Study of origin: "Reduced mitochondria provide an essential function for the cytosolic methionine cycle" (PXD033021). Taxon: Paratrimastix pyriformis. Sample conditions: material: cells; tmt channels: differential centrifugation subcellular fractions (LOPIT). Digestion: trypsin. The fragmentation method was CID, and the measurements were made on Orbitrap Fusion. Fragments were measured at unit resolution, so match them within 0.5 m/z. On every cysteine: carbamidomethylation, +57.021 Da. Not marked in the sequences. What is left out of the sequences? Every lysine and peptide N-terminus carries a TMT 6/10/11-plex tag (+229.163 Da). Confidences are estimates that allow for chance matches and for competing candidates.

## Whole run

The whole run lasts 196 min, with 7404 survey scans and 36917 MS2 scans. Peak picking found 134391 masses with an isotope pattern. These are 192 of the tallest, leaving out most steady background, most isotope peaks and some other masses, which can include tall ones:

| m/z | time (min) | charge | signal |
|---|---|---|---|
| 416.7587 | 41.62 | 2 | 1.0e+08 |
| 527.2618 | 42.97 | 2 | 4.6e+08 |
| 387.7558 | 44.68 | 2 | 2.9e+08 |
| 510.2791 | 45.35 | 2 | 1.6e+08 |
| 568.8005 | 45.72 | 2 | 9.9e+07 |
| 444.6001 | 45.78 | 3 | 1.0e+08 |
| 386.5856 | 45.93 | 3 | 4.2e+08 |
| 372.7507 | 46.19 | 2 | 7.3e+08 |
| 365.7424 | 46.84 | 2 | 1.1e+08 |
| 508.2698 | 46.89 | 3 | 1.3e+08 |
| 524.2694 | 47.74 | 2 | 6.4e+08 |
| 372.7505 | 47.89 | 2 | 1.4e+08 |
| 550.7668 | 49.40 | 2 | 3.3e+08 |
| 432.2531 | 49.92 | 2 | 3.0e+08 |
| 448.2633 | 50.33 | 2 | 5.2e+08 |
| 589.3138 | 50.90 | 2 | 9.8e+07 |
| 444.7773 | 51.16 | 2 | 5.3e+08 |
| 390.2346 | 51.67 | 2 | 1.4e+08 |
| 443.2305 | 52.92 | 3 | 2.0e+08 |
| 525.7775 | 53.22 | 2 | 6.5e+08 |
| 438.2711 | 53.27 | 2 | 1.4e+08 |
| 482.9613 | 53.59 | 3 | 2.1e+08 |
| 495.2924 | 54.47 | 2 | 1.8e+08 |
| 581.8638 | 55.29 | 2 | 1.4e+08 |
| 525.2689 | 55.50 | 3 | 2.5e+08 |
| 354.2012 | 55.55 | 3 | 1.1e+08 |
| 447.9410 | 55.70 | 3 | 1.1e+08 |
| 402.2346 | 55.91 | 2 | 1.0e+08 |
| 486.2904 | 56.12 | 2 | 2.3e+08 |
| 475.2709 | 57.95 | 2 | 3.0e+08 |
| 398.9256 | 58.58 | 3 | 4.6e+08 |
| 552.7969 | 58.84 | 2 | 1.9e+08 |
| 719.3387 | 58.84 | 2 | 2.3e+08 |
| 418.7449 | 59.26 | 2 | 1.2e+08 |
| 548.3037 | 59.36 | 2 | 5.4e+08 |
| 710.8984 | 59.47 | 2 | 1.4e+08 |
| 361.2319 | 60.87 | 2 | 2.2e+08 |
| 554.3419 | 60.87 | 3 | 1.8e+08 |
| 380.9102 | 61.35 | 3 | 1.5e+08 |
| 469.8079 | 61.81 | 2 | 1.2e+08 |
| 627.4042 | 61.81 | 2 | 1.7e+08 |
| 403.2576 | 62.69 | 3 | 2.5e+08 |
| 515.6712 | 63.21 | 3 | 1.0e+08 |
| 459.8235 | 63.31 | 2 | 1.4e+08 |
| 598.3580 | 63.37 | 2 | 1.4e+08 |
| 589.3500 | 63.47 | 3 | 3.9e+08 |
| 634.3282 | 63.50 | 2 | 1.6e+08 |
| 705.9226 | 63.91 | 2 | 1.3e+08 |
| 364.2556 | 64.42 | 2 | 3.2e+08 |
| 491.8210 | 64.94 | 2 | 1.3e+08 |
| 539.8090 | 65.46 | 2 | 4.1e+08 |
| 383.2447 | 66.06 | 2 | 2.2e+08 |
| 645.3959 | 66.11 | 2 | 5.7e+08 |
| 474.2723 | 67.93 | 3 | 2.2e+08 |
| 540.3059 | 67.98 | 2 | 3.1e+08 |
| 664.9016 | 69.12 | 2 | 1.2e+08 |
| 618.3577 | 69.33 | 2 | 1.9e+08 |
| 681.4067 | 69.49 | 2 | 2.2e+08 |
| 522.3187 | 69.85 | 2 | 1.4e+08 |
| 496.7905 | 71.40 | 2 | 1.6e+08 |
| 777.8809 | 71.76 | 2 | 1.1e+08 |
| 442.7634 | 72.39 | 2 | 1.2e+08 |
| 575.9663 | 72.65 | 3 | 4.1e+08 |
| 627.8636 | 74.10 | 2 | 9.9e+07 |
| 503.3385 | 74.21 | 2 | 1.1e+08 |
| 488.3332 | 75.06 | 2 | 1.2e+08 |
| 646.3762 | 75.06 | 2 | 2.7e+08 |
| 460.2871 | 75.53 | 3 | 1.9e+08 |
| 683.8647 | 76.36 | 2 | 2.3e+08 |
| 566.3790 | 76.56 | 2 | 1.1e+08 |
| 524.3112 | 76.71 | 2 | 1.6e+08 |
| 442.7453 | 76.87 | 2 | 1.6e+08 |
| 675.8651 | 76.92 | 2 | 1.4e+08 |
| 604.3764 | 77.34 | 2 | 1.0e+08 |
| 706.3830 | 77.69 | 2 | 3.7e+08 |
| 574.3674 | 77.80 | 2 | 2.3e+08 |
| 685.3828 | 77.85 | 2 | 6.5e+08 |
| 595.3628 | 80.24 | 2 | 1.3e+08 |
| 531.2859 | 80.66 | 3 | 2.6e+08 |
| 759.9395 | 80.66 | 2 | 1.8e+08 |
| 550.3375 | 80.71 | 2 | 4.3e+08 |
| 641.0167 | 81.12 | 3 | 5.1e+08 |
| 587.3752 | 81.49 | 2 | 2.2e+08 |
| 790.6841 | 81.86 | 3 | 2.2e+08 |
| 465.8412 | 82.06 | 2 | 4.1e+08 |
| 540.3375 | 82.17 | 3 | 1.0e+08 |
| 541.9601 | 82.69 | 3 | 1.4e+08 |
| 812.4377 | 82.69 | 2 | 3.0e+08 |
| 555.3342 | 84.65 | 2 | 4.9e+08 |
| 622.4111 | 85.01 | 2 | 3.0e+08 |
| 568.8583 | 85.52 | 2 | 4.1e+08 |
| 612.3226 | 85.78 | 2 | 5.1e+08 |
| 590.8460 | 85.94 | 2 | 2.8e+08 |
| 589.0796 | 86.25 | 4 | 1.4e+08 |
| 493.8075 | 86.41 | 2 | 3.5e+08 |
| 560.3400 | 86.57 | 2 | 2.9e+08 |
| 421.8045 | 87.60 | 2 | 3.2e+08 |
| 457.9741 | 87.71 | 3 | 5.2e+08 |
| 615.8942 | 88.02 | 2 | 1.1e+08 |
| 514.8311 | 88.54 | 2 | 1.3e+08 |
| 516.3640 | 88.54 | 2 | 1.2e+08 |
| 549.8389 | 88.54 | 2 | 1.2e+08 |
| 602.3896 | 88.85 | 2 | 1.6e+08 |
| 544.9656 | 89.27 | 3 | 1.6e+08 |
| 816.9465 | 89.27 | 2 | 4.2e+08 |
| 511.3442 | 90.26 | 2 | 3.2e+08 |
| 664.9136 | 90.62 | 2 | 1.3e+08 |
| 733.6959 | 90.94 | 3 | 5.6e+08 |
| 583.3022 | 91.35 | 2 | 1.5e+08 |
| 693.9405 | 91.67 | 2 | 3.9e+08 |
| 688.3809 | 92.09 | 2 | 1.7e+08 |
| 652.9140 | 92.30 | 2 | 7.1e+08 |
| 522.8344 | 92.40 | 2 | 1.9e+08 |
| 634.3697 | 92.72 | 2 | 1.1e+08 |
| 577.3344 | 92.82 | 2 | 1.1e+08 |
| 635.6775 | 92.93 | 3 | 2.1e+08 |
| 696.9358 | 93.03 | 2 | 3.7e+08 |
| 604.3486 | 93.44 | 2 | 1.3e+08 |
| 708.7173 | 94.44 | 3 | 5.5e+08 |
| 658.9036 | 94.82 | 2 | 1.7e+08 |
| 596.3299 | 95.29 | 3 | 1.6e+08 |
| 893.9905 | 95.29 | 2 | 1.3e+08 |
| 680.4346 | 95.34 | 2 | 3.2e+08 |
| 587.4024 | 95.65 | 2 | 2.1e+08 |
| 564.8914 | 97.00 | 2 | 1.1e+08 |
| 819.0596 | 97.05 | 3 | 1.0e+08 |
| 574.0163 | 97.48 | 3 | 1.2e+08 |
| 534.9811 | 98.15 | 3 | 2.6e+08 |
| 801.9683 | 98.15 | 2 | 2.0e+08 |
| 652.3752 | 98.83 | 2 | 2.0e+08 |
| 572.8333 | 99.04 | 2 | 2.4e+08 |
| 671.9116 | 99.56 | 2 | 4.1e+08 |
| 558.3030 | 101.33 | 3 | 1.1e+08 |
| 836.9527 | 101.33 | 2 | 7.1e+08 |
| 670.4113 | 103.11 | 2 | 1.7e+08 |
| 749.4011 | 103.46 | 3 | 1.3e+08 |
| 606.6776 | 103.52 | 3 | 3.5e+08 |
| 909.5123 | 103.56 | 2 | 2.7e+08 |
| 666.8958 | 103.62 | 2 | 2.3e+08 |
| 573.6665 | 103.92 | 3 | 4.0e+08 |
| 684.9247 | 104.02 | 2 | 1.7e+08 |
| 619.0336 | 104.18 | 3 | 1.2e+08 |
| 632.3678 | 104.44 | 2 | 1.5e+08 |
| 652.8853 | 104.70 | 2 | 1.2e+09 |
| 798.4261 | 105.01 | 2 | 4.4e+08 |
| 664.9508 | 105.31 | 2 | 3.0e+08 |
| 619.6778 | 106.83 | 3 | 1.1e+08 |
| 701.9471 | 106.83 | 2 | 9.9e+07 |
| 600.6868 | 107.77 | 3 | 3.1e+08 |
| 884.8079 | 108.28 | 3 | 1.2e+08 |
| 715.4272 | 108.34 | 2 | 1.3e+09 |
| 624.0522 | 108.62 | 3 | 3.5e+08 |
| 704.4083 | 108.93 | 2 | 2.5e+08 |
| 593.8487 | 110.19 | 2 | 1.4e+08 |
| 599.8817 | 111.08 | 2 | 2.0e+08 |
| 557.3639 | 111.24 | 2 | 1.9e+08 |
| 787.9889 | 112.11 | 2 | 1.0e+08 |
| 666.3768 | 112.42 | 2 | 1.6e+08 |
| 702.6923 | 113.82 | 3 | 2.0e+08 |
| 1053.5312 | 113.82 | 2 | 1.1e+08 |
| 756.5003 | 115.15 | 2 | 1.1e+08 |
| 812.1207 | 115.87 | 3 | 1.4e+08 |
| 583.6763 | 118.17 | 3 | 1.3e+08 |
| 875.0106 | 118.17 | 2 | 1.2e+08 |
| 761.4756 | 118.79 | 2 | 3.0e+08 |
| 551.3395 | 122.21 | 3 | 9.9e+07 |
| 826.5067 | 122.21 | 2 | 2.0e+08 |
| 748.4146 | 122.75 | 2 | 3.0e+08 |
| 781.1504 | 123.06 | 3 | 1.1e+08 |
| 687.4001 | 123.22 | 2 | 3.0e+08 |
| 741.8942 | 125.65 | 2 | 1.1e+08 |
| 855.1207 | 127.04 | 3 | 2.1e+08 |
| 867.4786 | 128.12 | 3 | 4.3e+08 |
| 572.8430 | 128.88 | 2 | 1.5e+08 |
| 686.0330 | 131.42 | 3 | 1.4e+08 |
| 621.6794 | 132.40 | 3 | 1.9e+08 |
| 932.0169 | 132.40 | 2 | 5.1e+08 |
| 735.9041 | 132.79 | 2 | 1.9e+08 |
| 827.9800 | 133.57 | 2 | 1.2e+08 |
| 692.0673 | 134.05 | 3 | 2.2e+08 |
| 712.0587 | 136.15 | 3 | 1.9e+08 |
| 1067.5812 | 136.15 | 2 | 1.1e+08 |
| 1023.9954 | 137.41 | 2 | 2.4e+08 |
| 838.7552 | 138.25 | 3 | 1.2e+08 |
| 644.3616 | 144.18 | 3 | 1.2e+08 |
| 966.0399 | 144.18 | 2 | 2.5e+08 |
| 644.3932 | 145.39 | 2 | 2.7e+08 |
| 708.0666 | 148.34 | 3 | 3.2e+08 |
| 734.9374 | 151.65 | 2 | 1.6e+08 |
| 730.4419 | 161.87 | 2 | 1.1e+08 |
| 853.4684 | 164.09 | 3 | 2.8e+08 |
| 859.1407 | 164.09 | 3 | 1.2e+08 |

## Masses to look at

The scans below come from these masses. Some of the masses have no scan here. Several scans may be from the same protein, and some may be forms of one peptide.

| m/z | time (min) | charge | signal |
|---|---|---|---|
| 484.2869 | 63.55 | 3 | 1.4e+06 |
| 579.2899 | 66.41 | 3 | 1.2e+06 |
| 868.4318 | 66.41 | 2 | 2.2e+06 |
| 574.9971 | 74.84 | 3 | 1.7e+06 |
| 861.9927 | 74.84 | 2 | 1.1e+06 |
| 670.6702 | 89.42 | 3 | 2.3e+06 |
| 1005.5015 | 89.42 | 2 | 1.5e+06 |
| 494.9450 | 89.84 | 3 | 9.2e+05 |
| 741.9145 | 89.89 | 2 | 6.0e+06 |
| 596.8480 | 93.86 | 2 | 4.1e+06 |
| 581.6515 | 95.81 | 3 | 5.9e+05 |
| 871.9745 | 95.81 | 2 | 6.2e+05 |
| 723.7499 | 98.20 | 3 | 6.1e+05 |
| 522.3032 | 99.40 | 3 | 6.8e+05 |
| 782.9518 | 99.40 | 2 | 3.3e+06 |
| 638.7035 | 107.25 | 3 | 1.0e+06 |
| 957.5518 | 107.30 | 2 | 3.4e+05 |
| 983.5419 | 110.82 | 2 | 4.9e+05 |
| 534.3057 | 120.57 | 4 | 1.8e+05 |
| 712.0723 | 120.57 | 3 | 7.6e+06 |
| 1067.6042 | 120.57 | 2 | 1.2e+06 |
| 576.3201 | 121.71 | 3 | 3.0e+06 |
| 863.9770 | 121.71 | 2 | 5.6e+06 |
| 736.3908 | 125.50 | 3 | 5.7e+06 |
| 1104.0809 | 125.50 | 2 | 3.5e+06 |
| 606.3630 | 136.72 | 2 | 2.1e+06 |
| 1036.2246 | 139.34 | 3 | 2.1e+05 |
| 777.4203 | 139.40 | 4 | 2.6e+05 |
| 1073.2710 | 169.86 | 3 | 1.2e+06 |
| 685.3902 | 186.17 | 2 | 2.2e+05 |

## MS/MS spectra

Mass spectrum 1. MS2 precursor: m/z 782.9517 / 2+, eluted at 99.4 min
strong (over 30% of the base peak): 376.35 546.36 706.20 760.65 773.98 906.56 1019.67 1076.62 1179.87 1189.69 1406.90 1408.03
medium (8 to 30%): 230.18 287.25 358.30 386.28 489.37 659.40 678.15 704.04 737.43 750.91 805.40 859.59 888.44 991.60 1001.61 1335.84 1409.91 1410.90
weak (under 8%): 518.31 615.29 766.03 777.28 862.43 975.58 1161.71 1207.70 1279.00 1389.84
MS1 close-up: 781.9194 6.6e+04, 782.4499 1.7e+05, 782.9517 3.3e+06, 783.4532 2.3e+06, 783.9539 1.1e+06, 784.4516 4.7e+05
Peak identities:
y_1 376.35
y_2 489.37
y_4 659.40
y_5 760.65
y_6 859.59
y_7 1019.67
y_8 1179.87
b_1 287.25
b_2 386.28
b_4 706.20
b_5 805.40
b_6 906.56
b_8 1076.62
b_9 1189.69
b_6-18 888.44
b_7-18 1001.61
a_3 518.31
a_7 991.60
a_2 or y_1-18 358.30
b_3 or y_3 546.36
p-18^2+ 773.98
Best hit: GVCCVTIGLK (confident)
Protein: Phytoene desaturase (PAPYR_2440, A0ABQ8UQD9)

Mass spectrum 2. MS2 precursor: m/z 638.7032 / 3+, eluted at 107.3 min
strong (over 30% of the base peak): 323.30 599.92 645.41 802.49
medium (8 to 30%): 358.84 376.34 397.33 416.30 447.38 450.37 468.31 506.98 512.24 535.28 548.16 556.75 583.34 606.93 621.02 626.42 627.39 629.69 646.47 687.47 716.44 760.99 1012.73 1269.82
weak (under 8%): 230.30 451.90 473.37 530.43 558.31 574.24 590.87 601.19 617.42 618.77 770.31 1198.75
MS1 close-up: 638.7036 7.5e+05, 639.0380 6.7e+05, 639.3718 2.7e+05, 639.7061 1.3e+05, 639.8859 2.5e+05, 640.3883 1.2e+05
Peak identities:
y_1 376.34
y_2 447.38
y_4 645.41
y_4^2+ 323.30
y_5 716.44
y_5^2+ 358.84
y_7^2+ 451.90
y_9^2+ 556.75
b_2 416.30
b_4 574.24
b_5 687.47
b_6 802.49
b_7^2+ 450.37
b_8 1012.73
b_8^2+ 506.98
b_9^2+ 535.28
b_10 1198.75
b_10^2+ 599.92
b_11 1269.82
y_3-18 530.43
b_10-18^2+ 590.87
b_11-18^2+ 626.42
b_14-18^2+ 760.99
y_4 isotope 646.47
Best hit: SVSAIDPLGEAPTAK (confident)
Protein: UPF0505 protein C16orf62 (PAPYR_9680, A0ABQ8UAL4)

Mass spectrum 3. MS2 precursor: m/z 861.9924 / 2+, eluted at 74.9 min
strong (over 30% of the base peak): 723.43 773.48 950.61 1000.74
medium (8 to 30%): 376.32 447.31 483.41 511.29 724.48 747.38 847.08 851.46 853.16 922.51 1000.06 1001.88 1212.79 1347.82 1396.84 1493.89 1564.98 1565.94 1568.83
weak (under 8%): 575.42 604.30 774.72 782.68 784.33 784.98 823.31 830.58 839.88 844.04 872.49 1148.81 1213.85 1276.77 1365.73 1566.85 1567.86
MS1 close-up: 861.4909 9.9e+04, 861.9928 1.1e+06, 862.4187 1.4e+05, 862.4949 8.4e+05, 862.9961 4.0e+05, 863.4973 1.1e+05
Peak identities:
y_1 376.32
y_2 447.31
y_3 575.42
y_5 773.48
y_6 872.49
y_8 1000.74
y_10 1212.79
y_12 1396.84
b_3 511.29
b_5 723.43
b_7 851.46
b_8 950.61
b_10 1148.81
b_11 1276.77
b_12 1347.82
a_3 483.41
a_8 922.51
p-18^2+ 853.16
b_5 isotope 724.48
y_8 isotope 1001.88
y_10 isotope 1213.85
Best hit: PPSPDGAVPTQAK (confident)
Protein: Phytoene desaturase (PAPYR_2440, A0ABQ8UQD9)

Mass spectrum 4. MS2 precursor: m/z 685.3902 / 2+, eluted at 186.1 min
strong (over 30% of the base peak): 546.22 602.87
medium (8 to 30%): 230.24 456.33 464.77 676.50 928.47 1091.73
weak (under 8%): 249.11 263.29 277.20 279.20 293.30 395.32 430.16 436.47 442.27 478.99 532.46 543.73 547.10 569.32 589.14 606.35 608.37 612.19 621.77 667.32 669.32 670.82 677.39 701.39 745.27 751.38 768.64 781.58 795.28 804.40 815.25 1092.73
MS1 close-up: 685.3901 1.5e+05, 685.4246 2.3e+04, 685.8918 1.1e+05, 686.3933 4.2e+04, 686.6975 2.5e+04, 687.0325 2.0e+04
Peak identities:
y_2 279.20
y_3 442.27
y_5 669.32
b_5 701.39
b_6 815.25
b_7 928.47
b_8 1091.73
p-18^2+ 676.50
b_8 isotope 1092.73
Best hit: GFGPLNIYLF (fairly confident)
Protein: Phytoene desaturase (PAPYR_2440, A0ABQ8UQD9)

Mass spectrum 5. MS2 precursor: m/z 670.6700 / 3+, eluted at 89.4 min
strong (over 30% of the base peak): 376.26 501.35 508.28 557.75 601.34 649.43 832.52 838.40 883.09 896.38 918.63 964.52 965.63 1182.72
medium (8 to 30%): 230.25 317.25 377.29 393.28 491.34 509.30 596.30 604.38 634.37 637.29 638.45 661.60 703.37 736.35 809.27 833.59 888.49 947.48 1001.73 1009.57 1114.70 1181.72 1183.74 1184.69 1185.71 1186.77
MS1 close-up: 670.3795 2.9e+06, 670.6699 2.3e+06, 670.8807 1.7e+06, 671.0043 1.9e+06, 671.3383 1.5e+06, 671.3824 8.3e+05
Peak identities:
y_3 317.25
y_6 649.43
y_7 809.27
y_8 896.38
y_9 1009.57
b_7 888.49
b_8 1001.73
b_8^2+ 501.35
b_9 1114.70
b_9^2+ 557.75
b_10^2+ 601.34
b_15^2+ 883.09
b_16^2+ 918.63
b_14-18^2+ 838.40
Best hit: QGDTSGLLLSCCTAAAR (fairly confident)
Protein: Phytoene desaturase (PAPYR_2440, A0ABQ8UQD9)

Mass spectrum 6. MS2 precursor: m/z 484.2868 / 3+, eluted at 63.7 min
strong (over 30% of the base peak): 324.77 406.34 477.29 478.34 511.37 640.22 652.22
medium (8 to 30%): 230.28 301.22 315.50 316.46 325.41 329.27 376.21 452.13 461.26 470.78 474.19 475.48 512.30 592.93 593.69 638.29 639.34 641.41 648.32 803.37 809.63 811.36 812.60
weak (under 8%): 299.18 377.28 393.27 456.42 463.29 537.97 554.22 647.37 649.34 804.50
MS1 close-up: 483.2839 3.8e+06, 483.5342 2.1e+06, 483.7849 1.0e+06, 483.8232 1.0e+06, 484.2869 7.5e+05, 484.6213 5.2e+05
Peak identities:
y_1 376.21
y_2 477.29
y_3 640.22
y_4 803.37
y_5^2+ 470.78
b_1 301.22
b_3 511.37
b_4 648.32
b_4^2+ 324.77
b_5 811.36
b_5^2+ 406.34
y_4-18^2+ 393.27
y_1 isotope 377.28
b_3 isotope 512.30
y_3 isotope 641.41
b_4 isotope 649.34
y_4 isotope 804.50
Best hit: APIHYYTK (confident)
Protein: superoxide dismutase (PAPYR_9080, A0ABQ8UBS5)

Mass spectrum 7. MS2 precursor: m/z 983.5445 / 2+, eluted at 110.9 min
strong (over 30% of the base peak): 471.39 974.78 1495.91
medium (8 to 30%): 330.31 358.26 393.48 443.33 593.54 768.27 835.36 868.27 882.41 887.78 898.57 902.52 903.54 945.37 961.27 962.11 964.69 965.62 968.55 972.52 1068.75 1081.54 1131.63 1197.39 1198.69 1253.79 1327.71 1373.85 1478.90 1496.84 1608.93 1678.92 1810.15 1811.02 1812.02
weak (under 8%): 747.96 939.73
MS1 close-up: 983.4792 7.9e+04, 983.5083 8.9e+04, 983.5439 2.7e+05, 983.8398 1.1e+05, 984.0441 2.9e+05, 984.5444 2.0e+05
Peak identities:
y_8 898.57
y_11 1198.69
y_12 1327.71
y_14 1495.91
y_14^2+ 747.96
y_15 1608.93
b_1 358.26
b_2 471.39
b_6 882.41
b_8 1068.75
b_12 1478.90
b_14 1678.92
y_9-17 968.55
b_7-17 964.69
a_1 330.31
a_2 443.33
p-18^2+ 974.78
y_14 isotope 1496.84
Best hit: QLPAENVSPALEAELR (confident)
Protein: D-alanine--D-alanine ligase (PAPYR_2250, A0ABQ8US99)

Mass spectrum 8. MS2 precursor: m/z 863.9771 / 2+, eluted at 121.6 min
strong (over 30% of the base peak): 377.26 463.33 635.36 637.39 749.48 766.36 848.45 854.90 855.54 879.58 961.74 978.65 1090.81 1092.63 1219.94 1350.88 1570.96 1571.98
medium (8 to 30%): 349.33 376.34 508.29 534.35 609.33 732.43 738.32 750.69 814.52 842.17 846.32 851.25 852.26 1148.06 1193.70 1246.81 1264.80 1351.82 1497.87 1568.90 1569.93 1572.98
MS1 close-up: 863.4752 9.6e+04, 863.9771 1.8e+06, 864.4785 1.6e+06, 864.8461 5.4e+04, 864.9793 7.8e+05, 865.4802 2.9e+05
Peak identities:
y_1 376.34
y_2 463.33
y_3 534.35
y_4 635.36
y_5 749.48
y_6 848.45
y_7 961.74
y_8 1090.81
y_9 1219.94
y_10 1350.88
b_1 377.26
b_2 508.29
b_3 637.39
b_4 766.36
b_5 879.58
b_6 978.65
b_7 1092.63
b_8 1193.70
b_9 1264.80
y_5-17 732.43
b_9-18 1246.81
a_1 349.33
a_3 609.33
a_4 738.32
p-18^2+ 854.90
Best hit: FMEELVNTASK (confident)
Protein: superoxide dismutase (PAPYR_9080, A0ABQ8UBS5)

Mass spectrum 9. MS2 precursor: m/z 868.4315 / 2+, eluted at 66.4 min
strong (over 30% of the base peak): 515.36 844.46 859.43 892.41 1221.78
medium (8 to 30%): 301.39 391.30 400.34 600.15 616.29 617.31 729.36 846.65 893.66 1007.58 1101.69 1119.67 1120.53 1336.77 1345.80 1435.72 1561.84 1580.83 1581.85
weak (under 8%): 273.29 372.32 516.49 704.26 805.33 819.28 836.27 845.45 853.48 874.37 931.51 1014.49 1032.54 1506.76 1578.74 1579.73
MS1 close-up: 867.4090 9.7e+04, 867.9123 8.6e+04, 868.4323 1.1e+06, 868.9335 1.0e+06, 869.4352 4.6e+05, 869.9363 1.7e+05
Peak identities:
y_3 391.30
y_5 617.31
y_6 704.26
y_7 805.33
y_8 892.41
y_9 1007.58
y_10 1120.53
y_11 1221.78
y_12 1336.77
y_13 1435.72
b_1 301.39
b_2 400.34
b_3 515.36
b_4 616.29
b_5 729.36
b_6 844.46
b_7 931.51
b_8 1032.54
b_9 1119.67
b_11 1345.80
b_13 1561.84
y_8-18 874.37
b_8-18 1014.49
b_9-18 1101.69
a_1 273.29
a_2 372.32
p-18^2+ 859.43
b_3 isotope 516.49
b_6 isotope 845.45
Best hit: AVDTIDSTSPESER (confident)
Protein: UPF0505 protein C16orf62 (PAPYR_9680, A0ABQ8UAL4)

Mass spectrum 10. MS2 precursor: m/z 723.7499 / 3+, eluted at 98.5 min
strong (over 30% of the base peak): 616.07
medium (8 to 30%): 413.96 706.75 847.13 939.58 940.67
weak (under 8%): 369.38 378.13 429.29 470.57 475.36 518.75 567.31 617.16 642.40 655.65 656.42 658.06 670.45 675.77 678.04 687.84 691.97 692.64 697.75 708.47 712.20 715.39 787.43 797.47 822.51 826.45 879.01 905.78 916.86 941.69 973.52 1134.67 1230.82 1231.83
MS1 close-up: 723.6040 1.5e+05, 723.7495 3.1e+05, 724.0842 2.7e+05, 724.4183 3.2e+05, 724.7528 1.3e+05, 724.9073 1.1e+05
Peak identities:
y_18^2+ 822.51
b_7^2+ 413.96
b_12-18^2+ 642.40
b_13-18^2+ 691.97
b_17-18^2+ 847.13
y_14^2+ or b_11^2+ 616.07
y_11 or b_8 939.58
Best hit: AGAPTQALPPPAVVPGGAAAAR (fairly confident)
Protein: Ubiquitin-conjugating enzyme E2 J1 (PAPYR_5372, A0ABQ8UHY7)

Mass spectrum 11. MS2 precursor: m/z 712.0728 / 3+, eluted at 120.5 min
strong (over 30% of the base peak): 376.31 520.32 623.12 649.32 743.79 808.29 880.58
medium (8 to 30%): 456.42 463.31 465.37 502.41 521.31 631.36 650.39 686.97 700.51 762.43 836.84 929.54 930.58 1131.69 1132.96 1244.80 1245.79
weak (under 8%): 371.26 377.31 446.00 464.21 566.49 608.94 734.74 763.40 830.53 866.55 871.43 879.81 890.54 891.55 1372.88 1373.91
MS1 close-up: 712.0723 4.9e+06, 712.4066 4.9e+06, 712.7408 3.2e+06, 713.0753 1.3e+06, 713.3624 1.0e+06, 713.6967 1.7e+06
Peak identities:
y_1 376.31
y_2 463.31
y_3 520.32
y_4 649.32
y_5 762.43
y_6 890.54
y_6^2+ 446.00
b_6 830.53
b_7 929.54
b_7^2+ 465.37
b_9 1131.69
b_9^2+ 566.49
b_10 1244.80
b_10^2+ 623.12
b_11 1372.88
b_11^2+ 686.97
b_12^2+ 743.79
b_13^2+ 808.29
b_14^2+ 836.84
y_4-18 631.36
y_7^2+ or y_3-18 502.41
y_1 isotope 377.31
y_2 isotope 464.21
y_3 isotope 521.31
y_4 isotope 650.39
y_5 isotope 763.40
b_10 isotope 1245.79
Best hit: IELGSTVSDIQIEGSK (confident)
Protein: Phytoene desaturase (PAPYR_2440, A0ABQ8UQD9)

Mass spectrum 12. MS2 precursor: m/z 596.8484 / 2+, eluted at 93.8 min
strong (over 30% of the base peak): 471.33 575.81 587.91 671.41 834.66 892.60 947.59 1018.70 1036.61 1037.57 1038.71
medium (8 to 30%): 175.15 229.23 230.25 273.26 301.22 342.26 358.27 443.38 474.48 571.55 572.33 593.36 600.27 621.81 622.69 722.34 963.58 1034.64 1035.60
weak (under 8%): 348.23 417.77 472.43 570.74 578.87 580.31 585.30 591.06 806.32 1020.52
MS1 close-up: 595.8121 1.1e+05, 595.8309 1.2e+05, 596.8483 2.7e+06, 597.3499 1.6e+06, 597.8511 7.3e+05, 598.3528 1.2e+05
Peak identities:
y_1 175.15
y_5 593.36
y_6 722.34
y_8 892.60
b_1 301.22
b_2 358.27
b_3 471.33
b_4 600.27
b_5 671.41
b_6 834.66
b_7 947.59
b_8 1018.70
y_2-17 229.23
y_3-17 342.26
a_1 273.26
a_3 443.38
p-18^2+ 587.91
b_3 isotope 472.43
Best hit: AGLEAYLAR (confident)
Protein: Kinesin-associated protein 3 (PAPYR_283, A0ABQ8UZ41)

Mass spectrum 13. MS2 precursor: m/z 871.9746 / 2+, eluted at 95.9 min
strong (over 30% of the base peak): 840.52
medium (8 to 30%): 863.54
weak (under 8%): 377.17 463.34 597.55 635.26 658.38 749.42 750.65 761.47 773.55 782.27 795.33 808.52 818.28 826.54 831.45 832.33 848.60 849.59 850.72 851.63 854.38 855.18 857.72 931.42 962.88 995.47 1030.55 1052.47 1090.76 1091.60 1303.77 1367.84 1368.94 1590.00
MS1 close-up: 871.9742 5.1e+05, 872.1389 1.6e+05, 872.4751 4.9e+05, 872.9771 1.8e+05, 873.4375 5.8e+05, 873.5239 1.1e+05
Peak identities:
y_6 848.60
y_6-17 831.45
y_6-17 isotope 832.33
y_6 isotope 849.59
Best hit: FM[Oxidation]EELVNTASK (fairly confident)
Protein: superoxide dismutase (PAPYR_9080, A0ABQ8UBS5)

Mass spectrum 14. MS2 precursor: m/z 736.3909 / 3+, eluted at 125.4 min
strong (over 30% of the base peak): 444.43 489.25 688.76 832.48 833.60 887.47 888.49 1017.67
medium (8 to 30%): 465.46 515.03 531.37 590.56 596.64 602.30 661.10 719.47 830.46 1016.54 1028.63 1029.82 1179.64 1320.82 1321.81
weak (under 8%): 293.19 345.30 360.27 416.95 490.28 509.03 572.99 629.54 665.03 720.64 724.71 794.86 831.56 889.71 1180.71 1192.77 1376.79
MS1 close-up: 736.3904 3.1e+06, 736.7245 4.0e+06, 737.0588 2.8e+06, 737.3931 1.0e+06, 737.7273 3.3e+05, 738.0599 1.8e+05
Peak identities:
y_3 345.30
y_5 531.37
y_6 602.30
y_9 887.47
y_9^2+ 444.43
y_10 1016.54
y_10^2+ 509.03
y_11 1179.64
y_11^2+ 590.56
y_13^2+ 688.76
b_5 719.47
b_5^2+ 360.27
b_6 832.48
b_6^2+ 416.95
b_7^2+ 465.46
b_8 1028.63
b_8^2+ 515.03
b_9^2+ 596.64
b_10 1320.82
b_10^2+ 661.10
b_5 isotope 720.64
b_6 isotope 833.60
y_9 isotope 888.49
y_11 isotope 1180.71
Best hit: FVGADIPVYEPTSAGEGIR (fairly confident)
Protein: Phytoene desaturase (PAPYR_2440, A0ABQ8UQD9)

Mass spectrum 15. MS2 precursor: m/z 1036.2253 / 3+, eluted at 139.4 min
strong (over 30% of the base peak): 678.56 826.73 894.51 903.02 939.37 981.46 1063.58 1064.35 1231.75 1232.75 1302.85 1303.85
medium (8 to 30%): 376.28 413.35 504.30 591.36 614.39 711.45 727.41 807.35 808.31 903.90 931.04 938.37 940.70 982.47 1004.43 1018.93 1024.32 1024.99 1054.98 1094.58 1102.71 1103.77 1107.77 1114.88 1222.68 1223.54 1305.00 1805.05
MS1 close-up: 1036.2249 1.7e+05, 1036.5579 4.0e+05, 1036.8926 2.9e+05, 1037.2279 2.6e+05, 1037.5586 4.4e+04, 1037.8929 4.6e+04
Peak identities:
y_1 376.28
y_2 504.30
y_3 591.36
y_4 678.56
y_5 807.35
y_6 894.51
y_7 981.46
y_8 1094.58
y_9 1222.68
y_15 1805.05
y_15^2+ 903.02
y_16^2+ 938.37
b_4 614.39
b_5 727.41
b_8 1102.71
b_9 1231.75
b_10 1302.85
b_18^2+ 1063.58
y_5 isotope 808.31
y_7 isotope 982.47
b_8 isotope 1103.77
b_9 isotope 1232.75
b_10 isotope 1303.85
Best hit: SPTVLVLYEAPAEDGLQLSSESSQK (confident)
Protein: D-alanine--D-alanine ligase (PAPYR_2250, A0ABQ8US99)

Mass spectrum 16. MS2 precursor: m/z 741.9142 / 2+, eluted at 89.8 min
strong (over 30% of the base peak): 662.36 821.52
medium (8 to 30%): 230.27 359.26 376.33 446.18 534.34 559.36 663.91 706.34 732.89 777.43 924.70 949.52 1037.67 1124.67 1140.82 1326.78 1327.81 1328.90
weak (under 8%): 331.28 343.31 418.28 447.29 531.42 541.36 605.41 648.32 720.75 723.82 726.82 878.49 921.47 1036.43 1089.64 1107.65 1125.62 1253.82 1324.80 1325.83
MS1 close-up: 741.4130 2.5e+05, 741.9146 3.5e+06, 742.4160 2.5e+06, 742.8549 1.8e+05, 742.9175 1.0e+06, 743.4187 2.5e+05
Peak identities:
y_1 376.33
y_3 534.34
y_4 605.41
y_5 662.36
y_6 777.43
y_7 924.70
y_8 1037.67
y_9 1124.67
b_1 359.26
b_2 446.18
b_3 559.36
b_4 706.34
b_5 821.52
b_6 878.49
b_7 949.52
b_8 1036.43
b_3-18 541.36
b_9-18 1089.64
a_1 331.28
a_2 418.28
a_3 531.42
a_7 921.47
p-18^2+ 732.89
y_9 isotope 1125.62
Best hit: ESLFDGASAK (confident)
Protein: Kinesin-associated protein 3 (PAPYR_283, A0ABQ8UZ41)

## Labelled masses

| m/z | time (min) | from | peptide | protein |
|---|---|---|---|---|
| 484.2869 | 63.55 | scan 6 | APIHYYTK | superoxide dismutase (A0ABQ8UBS5) |
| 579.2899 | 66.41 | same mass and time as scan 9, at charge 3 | AVDTIDSTSPESER | UPF0505 protein C16orf62 (A0ABQ8UAL4) |
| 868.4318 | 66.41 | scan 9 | AVDTIDSTSPESER | UPF0505 protein C16orf62 (A0ABQ8UAL4) |
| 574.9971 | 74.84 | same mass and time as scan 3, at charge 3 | PPSPDGAVPTQAK | Phytoene desaturase (A0ABQ8UQD9) |
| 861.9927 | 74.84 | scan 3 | PPSPDGAVPTQAK | Phytoene desaturase (A0ABQ8UQD9) |
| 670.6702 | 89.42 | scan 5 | QGDTSGLLLSCCTAAAR | Phytoene desaturase (A0ABQ8UQD9) |
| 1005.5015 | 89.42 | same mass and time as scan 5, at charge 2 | QGDTSGLLLSCCTAAAR | Phytoene desaturase (A0ABQ8UQD9) |
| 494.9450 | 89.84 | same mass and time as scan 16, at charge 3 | ESLFDGASAK | Kinesin-associated protein 3 (A0ABQ8UZ41) |
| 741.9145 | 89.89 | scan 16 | ESLFDGASAK | Kinesin-associated protein 3 (A0ABQ8UZ41) |
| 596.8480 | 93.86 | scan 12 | AGLEAYLAR | Kinesin-associated protein 3 (A0ABQ8UZ41) |
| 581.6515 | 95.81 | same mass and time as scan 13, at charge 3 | FM[Oxidation]EELVNTASK | superoxide dismutase (A0ABQ8UBS5) |
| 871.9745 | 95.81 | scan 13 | FM[Oxidation]EELVNTASK | superoxide dismutase (A0ABQ8UBS5) |
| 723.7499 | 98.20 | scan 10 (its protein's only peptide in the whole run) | AGAPTQALPPPAVVPGGAAAAR | Ubiquitin-conjugating enzyme E2 J1 (A0ABQ8UHY7) (rests on one peptide) |
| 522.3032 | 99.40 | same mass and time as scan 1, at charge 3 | GVCCVTIGLK | Phytoene desaturase (A0ABQ8UQD9) |
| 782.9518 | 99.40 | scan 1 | GVCCVTIGLK | Phytoene desaturase (A0ABQ8UQD9) |
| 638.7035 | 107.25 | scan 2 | SVSAIDPLGEAPTAK | UPF0505 protein C16orf62 (A0ABQ8UAL4) |
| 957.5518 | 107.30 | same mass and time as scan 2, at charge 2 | SVSAIDPLGEAPTAK | UPF0505 protein C16orf62 (A0ABQ8UAL4) |
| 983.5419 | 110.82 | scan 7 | QLPAENVSPALEAELR | D-alanine--D-alanine ligase (A0ABQ8US99) |
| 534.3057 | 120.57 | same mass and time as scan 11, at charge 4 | IELGSTVSDIQIEGSK | Phytoene desaturase (A0ABQ8UQD9) |
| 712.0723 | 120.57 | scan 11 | IELGSTVSDIQIEGSK | Phytoene desaturase (A0ABQ8UQD9) |
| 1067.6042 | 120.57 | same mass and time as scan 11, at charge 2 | IELGSTVSDIQIEGSK | Phytoene desaturase (A0ABQ8UQD9) |
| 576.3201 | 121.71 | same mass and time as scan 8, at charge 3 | FMEELVNTASK | superoxide dismutase (A0ABQ8UBS5) |
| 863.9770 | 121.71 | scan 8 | FMEELVNTASK | superoxide dismutase (A0ABQ8UBS5) |
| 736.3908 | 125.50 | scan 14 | FVGADIPVYEPTSAGEGIR | Phytoene desaturase (A0ABQ8UQD9) |
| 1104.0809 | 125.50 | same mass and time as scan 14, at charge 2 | FVGADIPVYEPTSAGEGIR | Phytoene desaturase (A0ABQ8UQD9) |
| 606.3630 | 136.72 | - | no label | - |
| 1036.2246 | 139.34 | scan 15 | SPTVLVLYEAPAEDGLQLSSESSQK | D-alanine--D-alanine ligase (A0ABQ8US99) |
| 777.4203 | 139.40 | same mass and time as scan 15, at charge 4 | SPTVLVLYEAPAEDGLQLSSESSQK | D-alanine--D-alanine ligase (A0ABQ8US99) |
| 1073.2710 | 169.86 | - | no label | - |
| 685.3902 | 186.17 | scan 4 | GFGPLNIYLF | Phytoene desaturase (A0ABQ8UQD9) |

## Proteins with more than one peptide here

- Scans 1, 3, 4, 5, 11 and 14: 6 peptides of Phytoene desaturase (PAPYR_2440, A0ABQ8UQD9). These scans cover residues 2-14, 152-170, 174-183, 257-272, 324-333 and 563-579 of its 611 residues.
- Scans 2 and 9: 2 peptides of UPF0505 protein C16orf62 (PAPYR_9680, A0ABQ8UAL4). These scans cover residues 30-44 and 665-678 of its 1117 residues.
- Scans 6, 8 and 13: 2 peptides of superoxide dismutase (PAPYR_9080, A0ABQ8UBS5). These scans cover residues 119-126 and 499-509 of its 596 residues.
- Scans 7 and 15: 2 peptides of D-alanine--D-alanine ligase (PAPYR_2250, A0ABQ8US99). These scans cover residues 11-35 and 306-321 of its 429 residues.
- Scans 12 and 16: 2 peptides of Kinesin-associated protein 3 (PAPYR_283, A0ABQ8UZ41). These scans cover residues 63-72 and 677-685 of its 1689 residues.